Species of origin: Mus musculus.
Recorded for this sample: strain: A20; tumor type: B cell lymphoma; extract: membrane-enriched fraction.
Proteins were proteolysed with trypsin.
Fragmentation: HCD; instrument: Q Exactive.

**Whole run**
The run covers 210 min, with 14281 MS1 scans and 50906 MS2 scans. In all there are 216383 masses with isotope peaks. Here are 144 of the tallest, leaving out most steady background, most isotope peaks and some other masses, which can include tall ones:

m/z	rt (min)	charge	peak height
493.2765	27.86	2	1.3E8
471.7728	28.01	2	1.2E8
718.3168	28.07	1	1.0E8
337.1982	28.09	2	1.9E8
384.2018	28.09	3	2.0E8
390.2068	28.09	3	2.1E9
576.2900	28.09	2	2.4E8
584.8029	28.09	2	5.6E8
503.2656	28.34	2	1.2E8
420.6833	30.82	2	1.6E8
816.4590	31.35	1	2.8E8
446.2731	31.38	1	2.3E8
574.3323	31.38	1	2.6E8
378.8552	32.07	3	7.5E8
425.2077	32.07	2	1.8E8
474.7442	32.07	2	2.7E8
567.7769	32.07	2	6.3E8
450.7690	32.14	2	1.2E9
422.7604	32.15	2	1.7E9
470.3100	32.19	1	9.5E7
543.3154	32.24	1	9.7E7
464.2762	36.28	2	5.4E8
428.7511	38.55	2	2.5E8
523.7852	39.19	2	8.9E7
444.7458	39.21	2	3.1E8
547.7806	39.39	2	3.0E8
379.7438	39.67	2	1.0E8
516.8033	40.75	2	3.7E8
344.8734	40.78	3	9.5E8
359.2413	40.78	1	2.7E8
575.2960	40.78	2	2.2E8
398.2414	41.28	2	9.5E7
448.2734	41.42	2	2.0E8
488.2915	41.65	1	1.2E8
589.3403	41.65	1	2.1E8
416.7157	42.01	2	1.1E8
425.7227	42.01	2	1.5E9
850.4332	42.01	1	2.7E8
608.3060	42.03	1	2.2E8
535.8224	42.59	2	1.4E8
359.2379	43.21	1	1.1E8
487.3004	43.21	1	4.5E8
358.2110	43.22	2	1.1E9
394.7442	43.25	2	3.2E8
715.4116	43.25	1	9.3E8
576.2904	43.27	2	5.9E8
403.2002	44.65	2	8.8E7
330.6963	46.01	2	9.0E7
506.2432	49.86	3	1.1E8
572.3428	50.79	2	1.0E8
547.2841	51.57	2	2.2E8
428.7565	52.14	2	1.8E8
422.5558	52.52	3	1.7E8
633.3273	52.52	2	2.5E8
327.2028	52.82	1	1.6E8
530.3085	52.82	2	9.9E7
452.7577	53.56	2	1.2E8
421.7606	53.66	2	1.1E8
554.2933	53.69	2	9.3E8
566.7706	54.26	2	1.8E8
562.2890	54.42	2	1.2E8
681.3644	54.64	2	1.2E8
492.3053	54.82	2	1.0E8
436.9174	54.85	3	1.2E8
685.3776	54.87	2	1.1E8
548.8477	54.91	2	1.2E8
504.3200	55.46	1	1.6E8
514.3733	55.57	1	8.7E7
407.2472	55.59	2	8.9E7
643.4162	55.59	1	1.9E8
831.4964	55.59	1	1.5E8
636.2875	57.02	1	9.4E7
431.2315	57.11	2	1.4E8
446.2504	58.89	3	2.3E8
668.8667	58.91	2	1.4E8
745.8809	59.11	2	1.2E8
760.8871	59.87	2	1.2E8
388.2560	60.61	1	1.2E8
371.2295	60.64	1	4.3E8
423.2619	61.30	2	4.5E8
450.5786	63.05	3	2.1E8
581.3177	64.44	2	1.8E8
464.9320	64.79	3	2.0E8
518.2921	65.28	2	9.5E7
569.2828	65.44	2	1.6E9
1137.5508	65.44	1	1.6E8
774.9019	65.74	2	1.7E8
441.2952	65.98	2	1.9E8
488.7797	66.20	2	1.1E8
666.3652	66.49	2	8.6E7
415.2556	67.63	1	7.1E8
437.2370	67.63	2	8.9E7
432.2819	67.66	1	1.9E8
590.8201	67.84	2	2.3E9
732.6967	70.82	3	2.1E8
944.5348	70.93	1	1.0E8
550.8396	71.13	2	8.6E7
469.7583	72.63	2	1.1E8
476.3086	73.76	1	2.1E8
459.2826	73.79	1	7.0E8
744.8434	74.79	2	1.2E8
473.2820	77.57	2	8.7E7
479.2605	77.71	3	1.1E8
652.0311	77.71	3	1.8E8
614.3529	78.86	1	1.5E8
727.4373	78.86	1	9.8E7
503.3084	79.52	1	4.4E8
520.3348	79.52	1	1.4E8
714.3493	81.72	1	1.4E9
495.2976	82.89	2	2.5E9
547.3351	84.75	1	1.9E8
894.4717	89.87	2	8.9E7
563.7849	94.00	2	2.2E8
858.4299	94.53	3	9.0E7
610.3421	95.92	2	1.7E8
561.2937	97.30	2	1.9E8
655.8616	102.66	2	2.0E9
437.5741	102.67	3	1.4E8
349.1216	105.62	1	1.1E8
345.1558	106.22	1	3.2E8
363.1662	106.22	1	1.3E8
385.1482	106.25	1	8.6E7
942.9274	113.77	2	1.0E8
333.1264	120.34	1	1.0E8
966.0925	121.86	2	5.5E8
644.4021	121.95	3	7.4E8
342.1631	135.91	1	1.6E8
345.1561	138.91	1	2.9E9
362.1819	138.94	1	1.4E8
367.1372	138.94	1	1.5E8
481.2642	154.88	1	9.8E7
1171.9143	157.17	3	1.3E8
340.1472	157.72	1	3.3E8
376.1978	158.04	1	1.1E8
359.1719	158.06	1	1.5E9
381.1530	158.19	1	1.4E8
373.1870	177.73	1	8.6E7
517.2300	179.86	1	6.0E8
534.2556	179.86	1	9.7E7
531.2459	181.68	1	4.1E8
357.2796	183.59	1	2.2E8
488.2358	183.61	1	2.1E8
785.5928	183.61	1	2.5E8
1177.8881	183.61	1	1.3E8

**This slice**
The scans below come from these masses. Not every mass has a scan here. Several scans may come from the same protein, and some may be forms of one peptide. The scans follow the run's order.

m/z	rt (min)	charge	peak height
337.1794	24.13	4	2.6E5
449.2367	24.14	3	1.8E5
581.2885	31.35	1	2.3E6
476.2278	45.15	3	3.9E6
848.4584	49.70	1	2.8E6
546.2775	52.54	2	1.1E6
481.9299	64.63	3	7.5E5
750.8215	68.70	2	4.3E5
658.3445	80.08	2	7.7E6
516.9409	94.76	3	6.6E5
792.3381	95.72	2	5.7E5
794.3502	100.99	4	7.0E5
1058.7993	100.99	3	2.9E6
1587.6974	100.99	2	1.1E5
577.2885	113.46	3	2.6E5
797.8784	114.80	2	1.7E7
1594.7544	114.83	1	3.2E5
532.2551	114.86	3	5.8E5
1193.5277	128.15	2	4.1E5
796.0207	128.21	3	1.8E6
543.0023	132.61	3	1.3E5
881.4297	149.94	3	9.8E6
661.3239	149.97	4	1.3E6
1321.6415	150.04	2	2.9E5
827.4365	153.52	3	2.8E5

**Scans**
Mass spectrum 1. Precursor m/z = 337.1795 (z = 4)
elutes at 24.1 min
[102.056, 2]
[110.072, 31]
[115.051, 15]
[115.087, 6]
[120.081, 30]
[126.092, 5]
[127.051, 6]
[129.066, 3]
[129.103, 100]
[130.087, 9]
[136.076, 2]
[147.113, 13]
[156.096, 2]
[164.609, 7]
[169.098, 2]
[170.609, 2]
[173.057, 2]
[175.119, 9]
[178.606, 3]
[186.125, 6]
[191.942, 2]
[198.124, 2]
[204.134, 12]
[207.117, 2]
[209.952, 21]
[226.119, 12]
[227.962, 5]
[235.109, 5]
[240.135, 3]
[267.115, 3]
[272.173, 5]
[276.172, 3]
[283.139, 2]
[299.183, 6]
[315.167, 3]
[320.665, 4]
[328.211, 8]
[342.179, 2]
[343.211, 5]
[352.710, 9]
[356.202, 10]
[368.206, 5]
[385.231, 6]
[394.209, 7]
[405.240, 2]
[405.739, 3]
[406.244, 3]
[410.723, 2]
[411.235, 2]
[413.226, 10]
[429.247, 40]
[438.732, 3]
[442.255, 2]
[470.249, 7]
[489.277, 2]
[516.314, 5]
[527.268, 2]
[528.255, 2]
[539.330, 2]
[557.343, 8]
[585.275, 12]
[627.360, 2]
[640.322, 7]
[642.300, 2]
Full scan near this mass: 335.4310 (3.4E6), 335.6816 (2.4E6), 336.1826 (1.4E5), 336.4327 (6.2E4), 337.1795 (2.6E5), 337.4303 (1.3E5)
Possible peptides:
#1 GGR(+28.03)GGGGDFKPQGK [very likely]
From: Nucleolin (Ncl, P09405)
Explained peaks: 129.10: y1-H2O | 429.25: y4 | 120.08: imm. F | 115.05: b2 | 147.11: y1 | 204.13: y2 | 413.23: b5 | 356.20: b4 | 130.09: y1-NH3 | 352.71: y6²⁺ | 328.21: a4 | 557.34: y5 | 470.25: b6 | 299.18: b3 | 186.13: y2-H2O | 385.23: a5 | 315.17: y3-NH3 | 178.61: b4²⁺ | 438.73: y8²⁺ | 642.30: b8 | 411.24: y4-H2O | 442.26: a6 | 207.12: b5²⁺ | 527.27: b7 | 283.14: int(PQG)

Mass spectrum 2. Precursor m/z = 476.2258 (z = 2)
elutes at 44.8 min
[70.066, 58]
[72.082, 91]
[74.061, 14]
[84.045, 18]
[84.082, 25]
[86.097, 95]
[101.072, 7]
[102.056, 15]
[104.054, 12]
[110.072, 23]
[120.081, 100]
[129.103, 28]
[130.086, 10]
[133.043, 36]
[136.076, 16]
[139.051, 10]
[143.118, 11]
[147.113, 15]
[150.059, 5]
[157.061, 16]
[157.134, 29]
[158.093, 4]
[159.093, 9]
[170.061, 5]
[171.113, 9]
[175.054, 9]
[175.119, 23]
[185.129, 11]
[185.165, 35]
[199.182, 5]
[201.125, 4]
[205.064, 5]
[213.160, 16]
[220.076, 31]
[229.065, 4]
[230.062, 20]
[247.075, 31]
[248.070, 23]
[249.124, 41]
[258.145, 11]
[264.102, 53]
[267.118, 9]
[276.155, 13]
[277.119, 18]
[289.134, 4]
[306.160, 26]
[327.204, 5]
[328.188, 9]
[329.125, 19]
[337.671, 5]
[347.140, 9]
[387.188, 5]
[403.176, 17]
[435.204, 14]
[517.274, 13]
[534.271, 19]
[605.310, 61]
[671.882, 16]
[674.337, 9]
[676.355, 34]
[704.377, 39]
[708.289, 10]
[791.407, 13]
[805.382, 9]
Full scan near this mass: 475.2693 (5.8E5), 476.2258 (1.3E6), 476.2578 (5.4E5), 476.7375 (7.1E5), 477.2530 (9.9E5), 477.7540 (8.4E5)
Possible peptides:
#1 C(+57.02)SVAVEMR [near certain]
From: Kinesin-like protein KIF23 (Kif23, E9Q5G3)
Explained peaks: 72.08: imm. V | 605.31: y5 | 704.38: y6 | 133.04: a1 | 220.08: a2 | 306.16: y2 | 175.12: y1 | 248.07: b2 | 230.06: b2-H2O | 329.13: b3-H2O | 534.27: y4 | 84.05: imm. E-H2O | 102.06: imm. E | 435.20: y3 | 791.41: y7 | 104.05: imm. M | 258.15: int(SVA) | 347.14: b3 | 289.13: y2-NH3 | 158.09: y1-NH3

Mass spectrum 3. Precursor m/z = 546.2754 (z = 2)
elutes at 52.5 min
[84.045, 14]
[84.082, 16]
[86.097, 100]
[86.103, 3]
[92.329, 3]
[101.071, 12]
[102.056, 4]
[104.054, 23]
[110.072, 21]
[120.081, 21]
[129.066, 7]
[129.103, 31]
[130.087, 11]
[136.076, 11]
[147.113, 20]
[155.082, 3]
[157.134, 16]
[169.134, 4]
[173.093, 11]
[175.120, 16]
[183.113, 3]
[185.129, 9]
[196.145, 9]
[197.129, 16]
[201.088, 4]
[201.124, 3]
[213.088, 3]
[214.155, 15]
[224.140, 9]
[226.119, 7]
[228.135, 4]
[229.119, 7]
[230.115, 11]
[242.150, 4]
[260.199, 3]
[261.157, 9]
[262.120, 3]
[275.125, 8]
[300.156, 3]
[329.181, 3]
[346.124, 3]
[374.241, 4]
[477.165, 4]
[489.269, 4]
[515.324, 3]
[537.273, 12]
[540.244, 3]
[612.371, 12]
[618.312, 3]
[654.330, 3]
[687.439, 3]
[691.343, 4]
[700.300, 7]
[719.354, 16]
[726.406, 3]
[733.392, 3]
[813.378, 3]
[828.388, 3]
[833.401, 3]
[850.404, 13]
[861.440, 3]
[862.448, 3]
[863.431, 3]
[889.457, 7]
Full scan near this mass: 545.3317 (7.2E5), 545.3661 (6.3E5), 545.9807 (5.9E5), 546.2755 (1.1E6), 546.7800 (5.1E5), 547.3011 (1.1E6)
Possible peptides:
#1 QLMTEDLNK [near certain]
From: Kinesin-like protein KIF23 (Kif23, E9Q5G3)
Explained peaks: 86.10: imm. L/I | 129.10: y1-H2O | 104.05: imm. M | 147.11: y1 | 719.35: y6 | 84.08: imm. K-NH3 | 214.16: a2 | 84.05: imm. E-H2O | 850.40: y7 | 101.07: a1 | 537.27: precursor-H2O²⁺ | 130.09: y1-NH3 | 261.16: y2 | 224.14: b2-H2O | 229.12: int(DL) | 700.30: b6-H2O | 242.15: b2 | 228.14: int(LN) | 489.27: y4 | 477.17: int(MTED) | 102.06: imm. E | 374.24: y3 | 346.12: int(TED) | 201.12: int(DL-CO) | 618.31: y5 | 813.38: b7-H2O

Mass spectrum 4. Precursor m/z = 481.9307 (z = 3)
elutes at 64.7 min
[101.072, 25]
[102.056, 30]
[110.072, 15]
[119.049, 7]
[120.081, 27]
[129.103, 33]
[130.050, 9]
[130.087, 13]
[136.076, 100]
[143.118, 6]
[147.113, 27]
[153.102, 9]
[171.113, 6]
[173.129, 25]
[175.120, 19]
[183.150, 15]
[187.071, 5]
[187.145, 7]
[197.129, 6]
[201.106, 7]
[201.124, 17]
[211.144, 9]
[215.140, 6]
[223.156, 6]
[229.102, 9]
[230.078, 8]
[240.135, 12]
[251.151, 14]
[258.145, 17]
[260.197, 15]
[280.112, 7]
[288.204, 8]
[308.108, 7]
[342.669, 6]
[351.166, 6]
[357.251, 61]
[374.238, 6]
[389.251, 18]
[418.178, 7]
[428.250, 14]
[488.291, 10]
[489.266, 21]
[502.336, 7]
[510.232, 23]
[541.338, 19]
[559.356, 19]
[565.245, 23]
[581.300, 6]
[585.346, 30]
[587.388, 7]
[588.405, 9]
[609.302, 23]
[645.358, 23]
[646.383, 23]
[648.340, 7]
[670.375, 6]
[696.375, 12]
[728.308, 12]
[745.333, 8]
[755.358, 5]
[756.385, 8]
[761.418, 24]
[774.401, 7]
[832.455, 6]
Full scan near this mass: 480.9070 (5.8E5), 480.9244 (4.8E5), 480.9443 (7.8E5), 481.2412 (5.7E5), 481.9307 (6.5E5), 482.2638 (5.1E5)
Possible peptides:
#1 KELGLEEGVDNLK [near certain]
From: DnaJ homolog subfamily C member 9 (Dnajc9, Q91WN1)
Explained peaks: 129.10: y1-H2O | 102.06: imm. E | 147.11: y1 | 645.36: y6 | 489.27: y4 | 541.34: b5 | 258.15: b2 | 260.20: y2 | 428.25: b4 | 130.09: y1-NH3 | 240.14: b2-H2O | 756.39: y7-H2O | 774.40: y7 | 670.38: b6 | 374.24: y3
Probably co-isolated: KEC(+57.02)FYQPMPLK (3+), giving 357.25: y3 | 418.18: b3 | 488.29: y4 | 565.25: b4 | 585.35: y5 | 728.31: b5

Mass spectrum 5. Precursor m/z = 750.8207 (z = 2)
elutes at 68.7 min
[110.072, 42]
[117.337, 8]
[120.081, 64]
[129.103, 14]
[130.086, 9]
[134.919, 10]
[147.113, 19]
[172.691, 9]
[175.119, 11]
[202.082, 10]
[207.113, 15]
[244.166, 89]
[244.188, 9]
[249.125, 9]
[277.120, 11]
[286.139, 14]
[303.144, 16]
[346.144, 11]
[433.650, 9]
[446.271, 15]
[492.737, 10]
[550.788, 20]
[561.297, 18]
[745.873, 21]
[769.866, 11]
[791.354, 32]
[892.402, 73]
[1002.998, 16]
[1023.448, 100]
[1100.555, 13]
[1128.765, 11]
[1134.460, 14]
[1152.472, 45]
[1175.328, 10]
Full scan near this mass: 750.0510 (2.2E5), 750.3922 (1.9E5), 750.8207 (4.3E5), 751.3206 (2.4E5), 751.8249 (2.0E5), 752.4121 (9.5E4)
Possible peptides:
#1 GGSFEMTDDDSAIR [near certain]
From: ATP-dependent RNA helicase DHX30 (Dhx30, Q99PU8)
Explained peaks: 1023.45: y9 | 892.40: y8 | 120.08: imm. F | 1152.47: y10 | 791.35: y7 | 561.30: y5 | 446.27: y4 | 1134.46: y10-H2O | 277.12: int(FE) | 175.12: y1 | 202.08: b3 | 249.13: int(FE-CO)

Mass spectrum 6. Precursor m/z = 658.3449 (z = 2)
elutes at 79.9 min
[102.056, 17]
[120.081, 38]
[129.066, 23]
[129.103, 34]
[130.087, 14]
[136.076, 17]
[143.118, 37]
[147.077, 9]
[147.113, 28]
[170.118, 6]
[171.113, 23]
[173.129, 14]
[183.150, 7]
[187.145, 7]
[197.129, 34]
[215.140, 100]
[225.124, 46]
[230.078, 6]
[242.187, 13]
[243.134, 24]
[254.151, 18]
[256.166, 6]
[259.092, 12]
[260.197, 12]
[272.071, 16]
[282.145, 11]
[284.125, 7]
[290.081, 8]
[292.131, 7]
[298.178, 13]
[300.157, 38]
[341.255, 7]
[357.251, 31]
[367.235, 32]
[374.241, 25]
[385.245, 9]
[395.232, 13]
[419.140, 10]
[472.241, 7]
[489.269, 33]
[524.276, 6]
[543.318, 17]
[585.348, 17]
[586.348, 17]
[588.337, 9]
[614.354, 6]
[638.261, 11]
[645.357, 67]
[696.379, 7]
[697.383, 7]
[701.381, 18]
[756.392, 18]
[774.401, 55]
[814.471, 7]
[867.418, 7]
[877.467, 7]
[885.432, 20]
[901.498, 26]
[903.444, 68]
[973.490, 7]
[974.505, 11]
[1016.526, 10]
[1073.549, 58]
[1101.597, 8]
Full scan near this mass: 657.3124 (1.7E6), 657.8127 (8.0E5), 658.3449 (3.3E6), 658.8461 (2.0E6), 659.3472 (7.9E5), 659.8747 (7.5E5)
Relative to scan 4, this peptide measures about 128.10 Da lighter. Recurring here: that scan's y1, y2, y3, y4, y6 and y7. Moved by the same mass: that scan's b4 to 300.16 (b3 here).
Possible peptides:
#1 ELGLEEGVDNLK [near certain]
From: DnaJ homolog subfamily C member 9 (Dnajc9, Q91WN1)
Explained peaks: 215.14: a2 | 903.44: y8 | 645.36: y6 | 1073.55: y10 | 774.40: y7 | 225.12: b2-H2O | 300.16: b3 | 143.12: int(LG-CO) | 129.10: y1-H2O | 489.27: y4 | 147.11: y1 | 374.24: y3 | 243.13: b2 | 171.11: int(LG) | 885.43: y8-H2O | 756.39: y7-H2O | 102.06: a1 | 130.09: y1-NH3 | 395.23: b4-H2O | 242.19: y2-H2O | 259.09: int(EE) | 260.20: y2 | 282.15: b3-H2O | 1016.53: y9 | 588.34: y5 | 472.24: y4-NH3 | 230.08: int(DN) | 524.28: b5-H2O

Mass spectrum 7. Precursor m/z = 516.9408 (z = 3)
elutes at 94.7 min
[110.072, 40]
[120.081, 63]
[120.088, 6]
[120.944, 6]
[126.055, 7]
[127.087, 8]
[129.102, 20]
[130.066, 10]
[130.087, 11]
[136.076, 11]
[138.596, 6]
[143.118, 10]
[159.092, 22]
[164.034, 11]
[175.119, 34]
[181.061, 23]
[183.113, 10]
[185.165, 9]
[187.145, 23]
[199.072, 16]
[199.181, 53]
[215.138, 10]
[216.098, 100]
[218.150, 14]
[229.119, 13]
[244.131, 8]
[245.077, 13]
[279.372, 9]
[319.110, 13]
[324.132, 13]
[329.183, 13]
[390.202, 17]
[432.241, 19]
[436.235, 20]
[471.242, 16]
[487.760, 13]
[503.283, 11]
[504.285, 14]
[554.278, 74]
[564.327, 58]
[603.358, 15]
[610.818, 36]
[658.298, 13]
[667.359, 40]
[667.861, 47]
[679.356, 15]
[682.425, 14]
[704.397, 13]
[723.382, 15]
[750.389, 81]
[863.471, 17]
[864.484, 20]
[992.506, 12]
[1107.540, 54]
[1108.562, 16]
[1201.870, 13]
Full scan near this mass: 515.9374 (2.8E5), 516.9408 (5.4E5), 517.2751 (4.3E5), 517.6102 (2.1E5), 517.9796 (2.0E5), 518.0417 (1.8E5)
Possible peptides:
#1 SQLIDELADKFNR [near certain]
From: Cohesin subunit SA-2 (Stag2, O35638)
Explained peaks: 216.10: b2 | 750.39: y6 | 554.28: y9²⁺ | 120.08: imm. F | 564.33: y4 | 1107.54: y9 | 667.86: y11²⁺+i | 667.36: y11²⁺ | 610.82: y10²⁺ | 175.12: y1 | 436.24: y3 | 432.24: y7²⁺ | 863.47: y7 | 199.07: b2-NH3 | 471.24: int(LIDE) | 679.36: y5 | 245.08: int(DE) | 487.76: y8-H2O²⁺ | 229.12: int(ID) | 329.18: b3 | 992.51: y8 | 244.13: int(DK)

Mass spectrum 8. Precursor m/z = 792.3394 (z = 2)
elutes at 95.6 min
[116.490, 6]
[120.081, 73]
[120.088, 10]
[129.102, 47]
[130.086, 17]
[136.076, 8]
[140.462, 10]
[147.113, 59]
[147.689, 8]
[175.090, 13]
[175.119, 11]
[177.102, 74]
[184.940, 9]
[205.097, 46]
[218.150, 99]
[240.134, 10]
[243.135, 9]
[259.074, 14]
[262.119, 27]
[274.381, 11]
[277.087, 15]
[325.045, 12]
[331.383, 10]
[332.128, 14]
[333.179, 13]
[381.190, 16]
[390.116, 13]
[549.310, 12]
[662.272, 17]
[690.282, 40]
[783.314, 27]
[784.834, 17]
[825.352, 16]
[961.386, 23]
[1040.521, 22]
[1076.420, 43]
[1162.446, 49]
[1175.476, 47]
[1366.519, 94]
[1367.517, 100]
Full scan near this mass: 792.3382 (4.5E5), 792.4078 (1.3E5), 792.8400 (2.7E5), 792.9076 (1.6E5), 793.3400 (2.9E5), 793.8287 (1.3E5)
Possible peptides:
#1 GFGFVDFNSEEDAK, carrying a sodium ion in place of a proton (+21.982 Da) at an undetermined site [very likely]
From: Nucleolin (Ncl, P09405)
Explained peaks: 1367.52: b12+i | 218.15: y2 | 1366.52: b12 | 177.10: a2 | 120.08: imm. F | 147.11: y1 | 129.10: y1-H2O | 1175.48: y10 | 205.10: b2 | 1076.42: y9 | 690.28: y12²⁺ | 262.12: b3 | 961.39: y8 | 130.09: y1-NH3 | 333.18: y3

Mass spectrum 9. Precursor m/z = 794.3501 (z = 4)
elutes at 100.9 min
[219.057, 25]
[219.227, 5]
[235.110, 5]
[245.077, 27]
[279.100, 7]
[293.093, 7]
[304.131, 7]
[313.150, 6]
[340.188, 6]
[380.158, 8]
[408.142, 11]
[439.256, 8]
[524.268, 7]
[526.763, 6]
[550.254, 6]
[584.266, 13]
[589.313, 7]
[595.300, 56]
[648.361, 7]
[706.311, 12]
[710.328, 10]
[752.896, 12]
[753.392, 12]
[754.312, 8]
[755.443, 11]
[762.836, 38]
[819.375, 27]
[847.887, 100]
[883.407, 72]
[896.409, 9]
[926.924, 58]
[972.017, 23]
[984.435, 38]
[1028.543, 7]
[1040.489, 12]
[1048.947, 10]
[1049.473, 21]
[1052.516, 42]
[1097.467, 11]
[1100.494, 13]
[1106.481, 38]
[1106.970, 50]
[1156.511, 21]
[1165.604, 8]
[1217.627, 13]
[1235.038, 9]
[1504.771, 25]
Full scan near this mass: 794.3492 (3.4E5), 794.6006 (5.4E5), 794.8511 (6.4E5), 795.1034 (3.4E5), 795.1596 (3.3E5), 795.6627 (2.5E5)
Possible peptides:
#1 AVYDEQGTVDEDSAGLNQDRDWDAYWR [near certain]
From: DnaJ homolog subfamily C member 9 (Dnajc9, Q91WN1)
Explained peaks: 847.89: y13²⁺ | 883.41: y14²⁺ | 926.92: y15²⁺ | 595.30: y4 | 1106.48: y18²⁺ | 762.84: y11²⁺ | 984.44: y16²⁺ | 245.08: int(DE) | 819.38: y12²⁺ | 584.27: y8²⁺ | 706.31: b6 | 408.14: int(YDE) | 1097.47: y18-H2O²⁺ | 710.33: y5 | 1048.95: y17²⁺ | 896.41: y6 | 1235.04: y21²⁺ | 754.31: y11-NH3²⁺ | 524.27: y3 | 279.10: int(YD) | 235.11: int(AY)

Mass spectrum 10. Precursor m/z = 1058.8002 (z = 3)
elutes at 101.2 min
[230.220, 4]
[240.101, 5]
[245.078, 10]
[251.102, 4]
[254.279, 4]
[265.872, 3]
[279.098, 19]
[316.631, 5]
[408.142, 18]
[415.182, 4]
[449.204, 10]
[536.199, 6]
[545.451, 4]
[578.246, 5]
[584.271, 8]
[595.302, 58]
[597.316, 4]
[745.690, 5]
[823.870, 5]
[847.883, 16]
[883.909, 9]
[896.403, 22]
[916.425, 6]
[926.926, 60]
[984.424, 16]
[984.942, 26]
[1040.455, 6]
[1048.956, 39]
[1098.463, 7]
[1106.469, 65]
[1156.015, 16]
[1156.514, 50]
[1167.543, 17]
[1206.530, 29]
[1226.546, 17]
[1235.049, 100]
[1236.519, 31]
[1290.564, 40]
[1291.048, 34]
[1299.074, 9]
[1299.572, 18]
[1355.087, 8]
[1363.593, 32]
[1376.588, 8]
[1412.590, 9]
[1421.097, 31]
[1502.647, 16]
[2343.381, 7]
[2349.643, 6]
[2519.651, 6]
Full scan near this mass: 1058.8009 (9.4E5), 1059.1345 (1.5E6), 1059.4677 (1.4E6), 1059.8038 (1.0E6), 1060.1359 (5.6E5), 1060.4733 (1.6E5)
Same neutral mass as scan 9, in a different charge state and at about the same time. Shared peaks include that scan's y6, y8²⁺, y13²⁺, y15²⁺, y16²⁺, y17²⁺, y18²⁺ and y21²⁺.
Possible peptides:
#1 AVYDEQGTVDEDSAGLNQDRDWDAYWR [near certain]
From: DnaJ homolog subfamily C member 9 (Dnajc9, Q91WN1)
Explained peaks: 1235.05: y21²⁺ | 1106.47: y18²⁺ | 926.93: y15²⁺ | 595.30: y4 | 1290.56: b23²⁺ | 1048.96: y17²⁺ | 1363.59: y23²⁺ | 1421.10: y24²⁺ | 1206.53: y20²⁺ | 896.40: y6 | 279.10: int(YD) | 408.14: int(YDE) | 1299.57: y22²⁺+i | 1167.54: y8 | 1226.55: y21-NH3²⁺ | 984.42: y16²⁺ | 1156.02: y19²⁺ | 1502.65: y25²⁺ | 847.88: y13²⁺ | 245.08: int(DE) | 449.20: b4 | 1412.59: y24-NH3²⁺ | 1299.07: y22²⁺ | 584.27: y8²⁺ | 1355.09: y23-NH3²⁺ | 1040.46: y17-NH3²⁺ | 536.20: int(YDEQ) | 578.25: b5 | 251.10: int(YD-CO)

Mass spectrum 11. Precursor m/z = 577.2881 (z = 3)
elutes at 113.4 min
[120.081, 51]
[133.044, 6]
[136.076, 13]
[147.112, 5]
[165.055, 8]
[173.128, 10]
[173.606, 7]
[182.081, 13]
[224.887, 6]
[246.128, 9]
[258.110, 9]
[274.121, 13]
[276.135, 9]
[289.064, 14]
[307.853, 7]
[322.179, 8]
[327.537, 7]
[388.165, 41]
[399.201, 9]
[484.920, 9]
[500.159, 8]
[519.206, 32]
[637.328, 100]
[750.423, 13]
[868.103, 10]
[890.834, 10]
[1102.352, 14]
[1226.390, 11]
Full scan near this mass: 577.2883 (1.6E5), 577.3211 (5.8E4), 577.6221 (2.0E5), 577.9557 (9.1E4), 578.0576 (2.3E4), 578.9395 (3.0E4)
Possible peptides:
#1 C(+57.02)LNMIFNSIGSFQAK [near certain]
From: Kinesin-like protein KIF23 (Kif23, E9Q5G3)
Explained peaks: 637.33: y6 | 120.08: imm. F | 388.17: b3 | 519.21: b4 | 750.42: y7 | 274.12: b2 | 276.14: int(FQ) | 246.13: a2 | 173.61: y3²⁺ | 133.04: a1 | 147.11: y1

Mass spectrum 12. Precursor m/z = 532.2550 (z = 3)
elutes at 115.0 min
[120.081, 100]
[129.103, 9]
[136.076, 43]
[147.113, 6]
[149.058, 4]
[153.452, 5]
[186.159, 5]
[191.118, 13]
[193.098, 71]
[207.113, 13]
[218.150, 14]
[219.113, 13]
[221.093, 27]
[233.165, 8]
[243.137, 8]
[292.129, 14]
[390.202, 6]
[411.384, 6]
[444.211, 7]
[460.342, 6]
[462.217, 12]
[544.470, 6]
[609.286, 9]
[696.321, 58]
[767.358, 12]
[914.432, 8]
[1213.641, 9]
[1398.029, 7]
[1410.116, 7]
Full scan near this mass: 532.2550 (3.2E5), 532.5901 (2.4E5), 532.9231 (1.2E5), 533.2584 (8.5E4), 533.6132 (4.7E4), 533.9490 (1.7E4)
Possible peptides:
#1 GYAFIEFASFEDAK [near certain]
From: Nucleolin (Ncl, P09405)
Explained peaks: 120.08: imm. F | 193.10: a2 | 696.32: y6 | 136.08: imm. Y | 221.09: b2 | 292.13: b3 | 218.15: y2 | 191.12: int(AF-CO) | 219.11: int(AF) | 767.36: y7 | 462.22: y4 | 609.29: y5 | 129.10: y1-H2O | 914.43: y8 | 444.21: y4-H2O | 147.11: y1 | 390.20: int(FIE)

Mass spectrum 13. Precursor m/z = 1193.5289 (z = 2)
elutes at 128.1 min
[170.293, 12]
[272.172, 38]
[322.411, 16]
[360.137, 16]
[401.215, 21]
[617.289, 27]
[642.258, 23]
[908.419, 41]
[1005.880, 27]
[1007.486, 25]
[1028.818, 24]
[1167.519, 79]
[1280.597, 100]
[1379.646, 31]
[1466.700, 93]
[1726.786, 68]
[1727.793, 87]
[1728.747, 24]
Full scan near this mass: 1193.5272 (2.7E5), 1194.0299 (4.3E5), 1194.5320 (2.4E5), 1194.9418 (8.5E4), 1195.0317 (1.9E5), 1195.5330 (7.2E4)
Possible peptides:
#1 GDMDQIMESVLC(+57.02)VQYTDEPR [near certain]
From: DnaJ homolog subfamily C member 9 (Dnajc9, Q91WN1)
Explained peaks: 1280.60: y10 | 1466.70: y12 | 1727.79: y14+i | 1167.52: y9 | 1726.79: y14 | 908.42: y7 | 272.17: y2 | 1379.65: y11 | 617.29: y5 | 1007.49: y8 | 642.26: b6-H2O | 401.22: y3

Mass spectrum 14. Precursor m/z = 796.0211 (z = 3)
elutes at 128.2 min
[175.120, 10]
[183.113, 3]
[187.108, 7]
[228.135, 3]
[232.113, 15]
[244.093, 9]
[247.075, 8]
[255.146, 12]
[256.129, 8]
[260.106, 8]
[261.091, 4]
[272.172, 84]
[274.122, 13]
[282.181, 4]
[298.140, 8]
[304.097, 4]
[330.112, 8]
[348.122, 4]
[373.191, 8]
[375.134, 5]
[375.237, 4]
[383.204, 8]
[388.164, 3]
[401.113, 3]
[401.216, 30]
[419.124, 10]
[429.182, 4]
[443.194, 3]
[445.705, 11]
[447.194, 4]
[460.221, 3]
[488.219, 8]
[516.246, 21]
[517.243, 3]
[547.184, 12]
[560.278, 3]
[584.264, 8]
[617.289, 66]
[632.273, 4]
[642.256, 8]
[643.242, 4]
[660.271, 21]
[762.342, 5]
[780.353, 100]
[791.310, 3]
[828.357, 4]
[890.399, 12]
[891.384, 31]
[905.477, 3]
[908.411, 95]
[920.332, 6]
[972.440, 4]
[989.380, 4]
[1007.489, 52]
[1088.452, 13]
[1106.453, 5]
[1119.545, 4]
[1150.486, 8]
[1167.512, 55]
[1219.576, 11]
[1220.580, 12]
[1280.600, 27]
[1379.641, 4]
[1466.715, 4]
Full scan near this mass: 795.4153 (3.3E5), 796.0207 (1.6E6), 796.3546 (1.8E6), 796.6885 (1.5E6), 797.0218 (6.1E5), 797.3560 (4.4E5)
Same neutral mass as scan 13, in a different charge state and at about the same time. Recurring here: that scan's y2, y3, y5, y7, y8, y9, y10 and y12.
Possible peptides:
#1 GDMDQIMESVLC(+57.02)VQYTDEPR [near certain]
From: DnaJ homolog subfamily C member 9 (Dnajc9, Q91WN1)
Explained peaks: 780.35: y6 | 908.41: y7 | 272.17: y2 | 617.29: y5 | 1167.51: y9 | 1007.49: y8 | 891.38: y7-NH3 | 401.22: y3 | 1280.60: y10 | 516.25: y4 | 660.27: b6 | 232.11: int(C(+57.02)V-CO) | 1088.45: b10-H2O | 274.12: int(LC(+57.02)) | 547.18: b5 | 890.40: y7-H2O | 255.15: y2-NH3 | 445.71: y7-H2O²⁺ | 419.12: b4 | 175.12: y1 | 244.09: int(DQ) | 260.11: int(C(+57.02)V) | 373.19: int(QIM) | 247.08: int(DM) | 488.22: int(MDQI) | 1150.49: y9-NH3 | 584.26: y9²⁺ | 642.26: b6-H2O | 330.11: int(MES-H2O) | 383.20: y3-H2O | 187.11: int(SV) | 375.13: int(MDQ) | 1106.45: b10 | 762.34: y6-H2O | 632.27: a6 | 1466.72: y12 | 643.24: b6-NH3 | 261.09: int(ME) | 989.38: b9-H2O | 348.12: int(MES) | 304.10: b3 | 447.19: int(MESV) | 388.16: int(C(+57.02)VQ) | 228.14: int(VQ) | 791.31: b7 | 401.11: b4-H2O | 460.22: int(SVLC(+57.02))

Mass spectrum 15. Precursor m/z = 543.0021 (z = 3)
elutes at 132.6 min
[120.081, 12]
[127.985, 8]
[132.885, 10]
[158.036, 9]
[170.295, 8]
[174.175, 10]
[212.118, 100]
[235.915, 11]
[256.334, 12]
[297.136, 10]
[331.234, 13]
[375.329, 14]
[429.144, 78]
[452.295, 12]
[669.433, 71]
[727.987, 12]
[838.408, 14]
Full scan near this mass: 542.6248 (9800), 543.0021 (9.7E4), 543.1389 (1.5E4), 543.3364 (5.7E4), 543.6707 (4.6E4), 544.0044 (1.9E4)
Possible peptides:
#1 ITELFAVALPQLLAK [toss-up]
From: Cohesin subunit SA-2 (Stag2, O35638), if the peptide is right
Explained peaks: 669.43: y6 | 331.23: y3 | 120.08: imm. F

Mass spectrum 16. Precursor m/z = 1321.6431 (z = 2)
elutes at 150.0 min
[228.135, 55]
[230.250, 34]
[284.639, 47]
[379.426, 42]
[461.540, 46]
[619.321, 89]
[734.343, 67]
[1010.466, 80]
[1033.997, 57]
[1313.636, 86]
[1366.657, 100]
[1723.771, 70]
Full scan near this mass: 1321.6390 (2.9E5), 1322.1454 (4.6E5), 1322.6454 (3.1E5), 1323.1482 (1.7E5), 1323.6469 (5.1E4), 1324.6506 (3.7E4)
Possible peptides:
#1 NLSFNITEDELKEVFEDAMEIR [very likely]
From: Nucleolin (Ncl, P09405)
Explained peaks: 1366.66: y11 | 619.32: y5 | 1010.47: y8 | 734.34: y6 | 1034.00: y17²⁺ | 228.14: b2

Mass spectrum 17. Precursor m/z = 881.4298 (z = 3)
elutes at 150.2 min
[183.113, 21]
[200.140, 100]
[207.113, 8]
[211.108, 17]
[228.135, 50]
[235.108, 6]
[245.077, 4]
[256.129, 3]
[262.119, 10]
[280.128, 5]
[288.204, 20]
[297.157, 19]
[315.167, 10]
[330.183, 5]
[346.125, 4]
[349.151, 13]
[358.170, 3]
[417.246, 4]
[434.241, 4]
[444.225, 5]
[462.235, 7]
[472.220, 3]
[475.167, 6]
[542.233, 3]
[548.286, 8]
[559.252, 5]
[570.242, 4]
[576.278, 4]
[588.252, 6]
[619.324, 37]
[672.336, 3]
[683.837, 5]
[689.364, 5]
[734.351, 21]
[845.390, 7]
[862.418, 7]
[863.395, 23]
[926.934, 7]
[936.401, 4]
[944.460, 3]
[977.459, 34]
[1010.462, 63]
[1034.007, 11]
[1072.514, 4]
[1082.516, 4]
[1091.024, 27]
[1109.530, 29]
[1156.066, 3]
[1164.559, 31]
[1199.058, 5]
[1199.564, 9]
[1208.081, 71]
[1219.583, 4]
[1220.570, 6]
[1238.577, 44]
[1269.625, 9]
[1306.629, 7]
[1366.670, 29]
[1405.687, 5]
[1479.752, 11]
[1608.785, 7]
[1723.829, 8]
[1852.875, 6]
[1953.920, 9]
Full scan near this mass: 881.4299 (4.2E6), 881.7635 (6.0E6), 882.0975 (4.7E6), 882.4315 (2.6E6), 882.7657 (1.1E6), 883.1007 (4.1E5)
Same neutral mass as scan 16, in a different charge state and at about the same time. Shared peaks include that scan's b2, y5, y6, y8, y11 and y17²⁺.
Possible peptides:
#1 NLSFNITEDELKEVFEDAMEIR [near certain]
From: Nucleolin (Ncl, P09405)
Explained peaks: 200.14: a2 | 1208.08: y20²⁺ | 1010.46: y8 | 228.14: b2 | 1238.58: y10 | 619.32: y5 | 977.46: y16²⁺ | 1164.56: y19²⁺ | 1366.67: y11 | 1109.53: y9 | 1091.02: y18²⁺ | 863.40: y7 | 734.35: y6 | 288.20: y2 | 297.16: b3-H2O | 211.11: b2-NH3 | 349.15: int(SFN) | 1479.75: y12 | 1034.01: y17²⁺ | 315.17: b3 | 262.12: int(FN) | 1199.56: y20-NH3²⁺ | 1953.92: y16 | 207.11: int(SF-CO) | 548.29: y4 | 1723.83: y14 | 845.39: y7-H2O | 1608.79: y13 | 462.24: b4 | 862.42: y14²⁺ | 926.93: y15²⁺ | 1220.57: y10-H2O | 1852.88: y15 | 235.11: int(SF) | 475.17: int(TEDE) | 683.84: y11²⁺ | 689.36: b6 | 559.25: b5-NH3 | 444.23: b4-H2O | 346.13: int(TED) | 576.28: b5 | 1082.52: y18-NH3²⁺ | 417.25: y3 | 434.24: a4 | 245.08: int(ED) | 672.34: b6-NH3

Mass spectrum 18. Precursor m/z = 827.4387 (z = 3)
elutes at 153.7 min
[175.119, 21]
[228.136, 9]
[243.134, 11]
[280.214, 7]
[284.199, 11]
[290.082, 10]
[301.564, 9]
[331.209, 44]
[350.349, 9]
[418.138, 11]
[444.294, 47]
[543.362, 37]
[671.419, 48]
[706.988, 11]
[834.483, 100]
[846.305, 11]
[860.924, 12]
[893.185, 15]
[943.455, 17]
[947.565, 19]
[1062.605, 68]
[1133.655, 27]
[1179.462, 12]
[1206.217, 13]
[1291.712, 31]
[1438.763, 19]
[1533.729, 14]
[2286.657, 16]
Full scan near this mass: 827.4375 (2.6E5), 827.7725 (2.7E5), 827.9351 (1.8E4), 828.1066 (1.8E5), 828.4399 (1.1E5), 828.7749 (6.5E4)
Possible peptides:
#1 GLLELC(+57.02)EQVFGTADLYQVLGVR [near certain]
From: DnaJ homolog subfamily C member 9 (Dnajc9, Q91WN1)
Explained peaks: 834.48: y7 | 1062.61: y9 | 671.42: y6 | 444.29: y4 | 331.21: y3 | 543.36: y5 | 1291.71: y12 | 175.12: y1 | 1438.76: y13 | 947.57: y8 | 943.46: b8 | 1533.73: b14 | 418.14: int(C(+57.02)EQ) | 284.20: b3 | 243.13: int(LE) | 290.08: int(C(+57.02)E) | 228.14: int(QV)

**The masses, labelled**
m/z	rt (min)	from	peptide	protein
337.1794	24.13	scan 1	GGR(+28.03)GGGGDFKPQGK	Ncl
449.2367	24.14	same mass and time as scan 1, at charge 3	GGR(+28.03)GGGGDFKPQGK	Ncl
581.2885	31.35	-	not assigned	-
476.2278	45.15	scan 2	C(+57.02)SVAVEMR	Kif23
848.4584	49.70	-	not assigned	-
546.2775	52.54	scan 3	QLMTEDLNK	Kif23
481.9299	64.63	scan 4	KELGLEEGVDNLK	Dnajc9
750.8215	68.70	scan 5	GGSFEMTDDDSAIR	Dhx30
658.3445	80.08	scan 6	ELGLEEGVDNLK	Dnajc9
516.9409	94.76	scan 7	SQLIDELADKFNR	Stag2
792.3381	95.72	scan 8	GFGFVDFNSEEDAK, carrying a sodium ion in place of a proton (+21.982 Da) at an undetermined site	Ncl
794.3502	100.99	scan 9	AVYDEQGTVDEDSAGLNQDRDWDAYWR	Dnajc9
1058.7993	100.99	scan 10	AVYDEQGTVDEDSAGLNQDRDWDAYWR	Dnajc9
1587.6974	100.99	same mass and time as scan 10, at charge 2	AVYDEQGTVDEDSAGLNQDRDWDAYWR	Dnajc9
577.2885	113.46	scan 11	C(+57.02)LNMIFNSIGSFQAK	Kif23
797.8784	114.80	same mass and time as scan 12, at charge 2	GYAFIEFASFEDAK	Ncl
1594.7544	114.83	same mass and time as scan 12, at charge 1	GYAFIEFASFEDAK	Ncl
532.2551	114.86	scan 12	GYAFIEFASFEDAK	Ncl
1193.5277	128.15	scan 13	GDMDQIMESVLC(+57.02)VQYTDEPR	Dnajc9
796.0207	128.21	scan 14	GDMDQIMESVLC(+57.02)VQYTDEPR	Dnajc9
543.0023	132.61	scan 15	ITELFAVALPQLLAK (uncertain)	Stag2, if the peptide is right
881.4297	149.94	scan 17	NLSFNITEDELKEVFEDAMEIR	Ncl
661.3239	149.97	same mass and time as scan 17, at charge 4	NLSFNITEDELKEVFEDAMEIR	Ncl
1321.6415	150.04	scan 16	NLSFNITEDELKEVFEDAMEIR	Ncl
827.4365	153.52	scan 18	GLLELC(+57.02)EQVFGTADLYQVLGVR	Dnajc9

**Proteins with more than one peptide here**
- Scans 1, 8, 12, 16 and 17: 4 peptides of Nucleolin (Ncl, P09405). These scans cover residues 401-422, 525-538, 608-621 and 689-702 of its 707 residues.
- Scans 2, 3 and 11: 3 peptides of Kinesin-like protein KIF23 (Kif23, E9Q5G3). These scans cover residues 135-149, 510-518 and 926-933 of its 953 residues.
- Scans 4, 6, 9, 10, 13, 14 and 18: 5 peptides of DnaJ homolog subfamily C member 9 (Dnajc9, Q91WN1). These scans cover residues 2-23, 76-102, 139-158 and 205-217 of its 259 residues.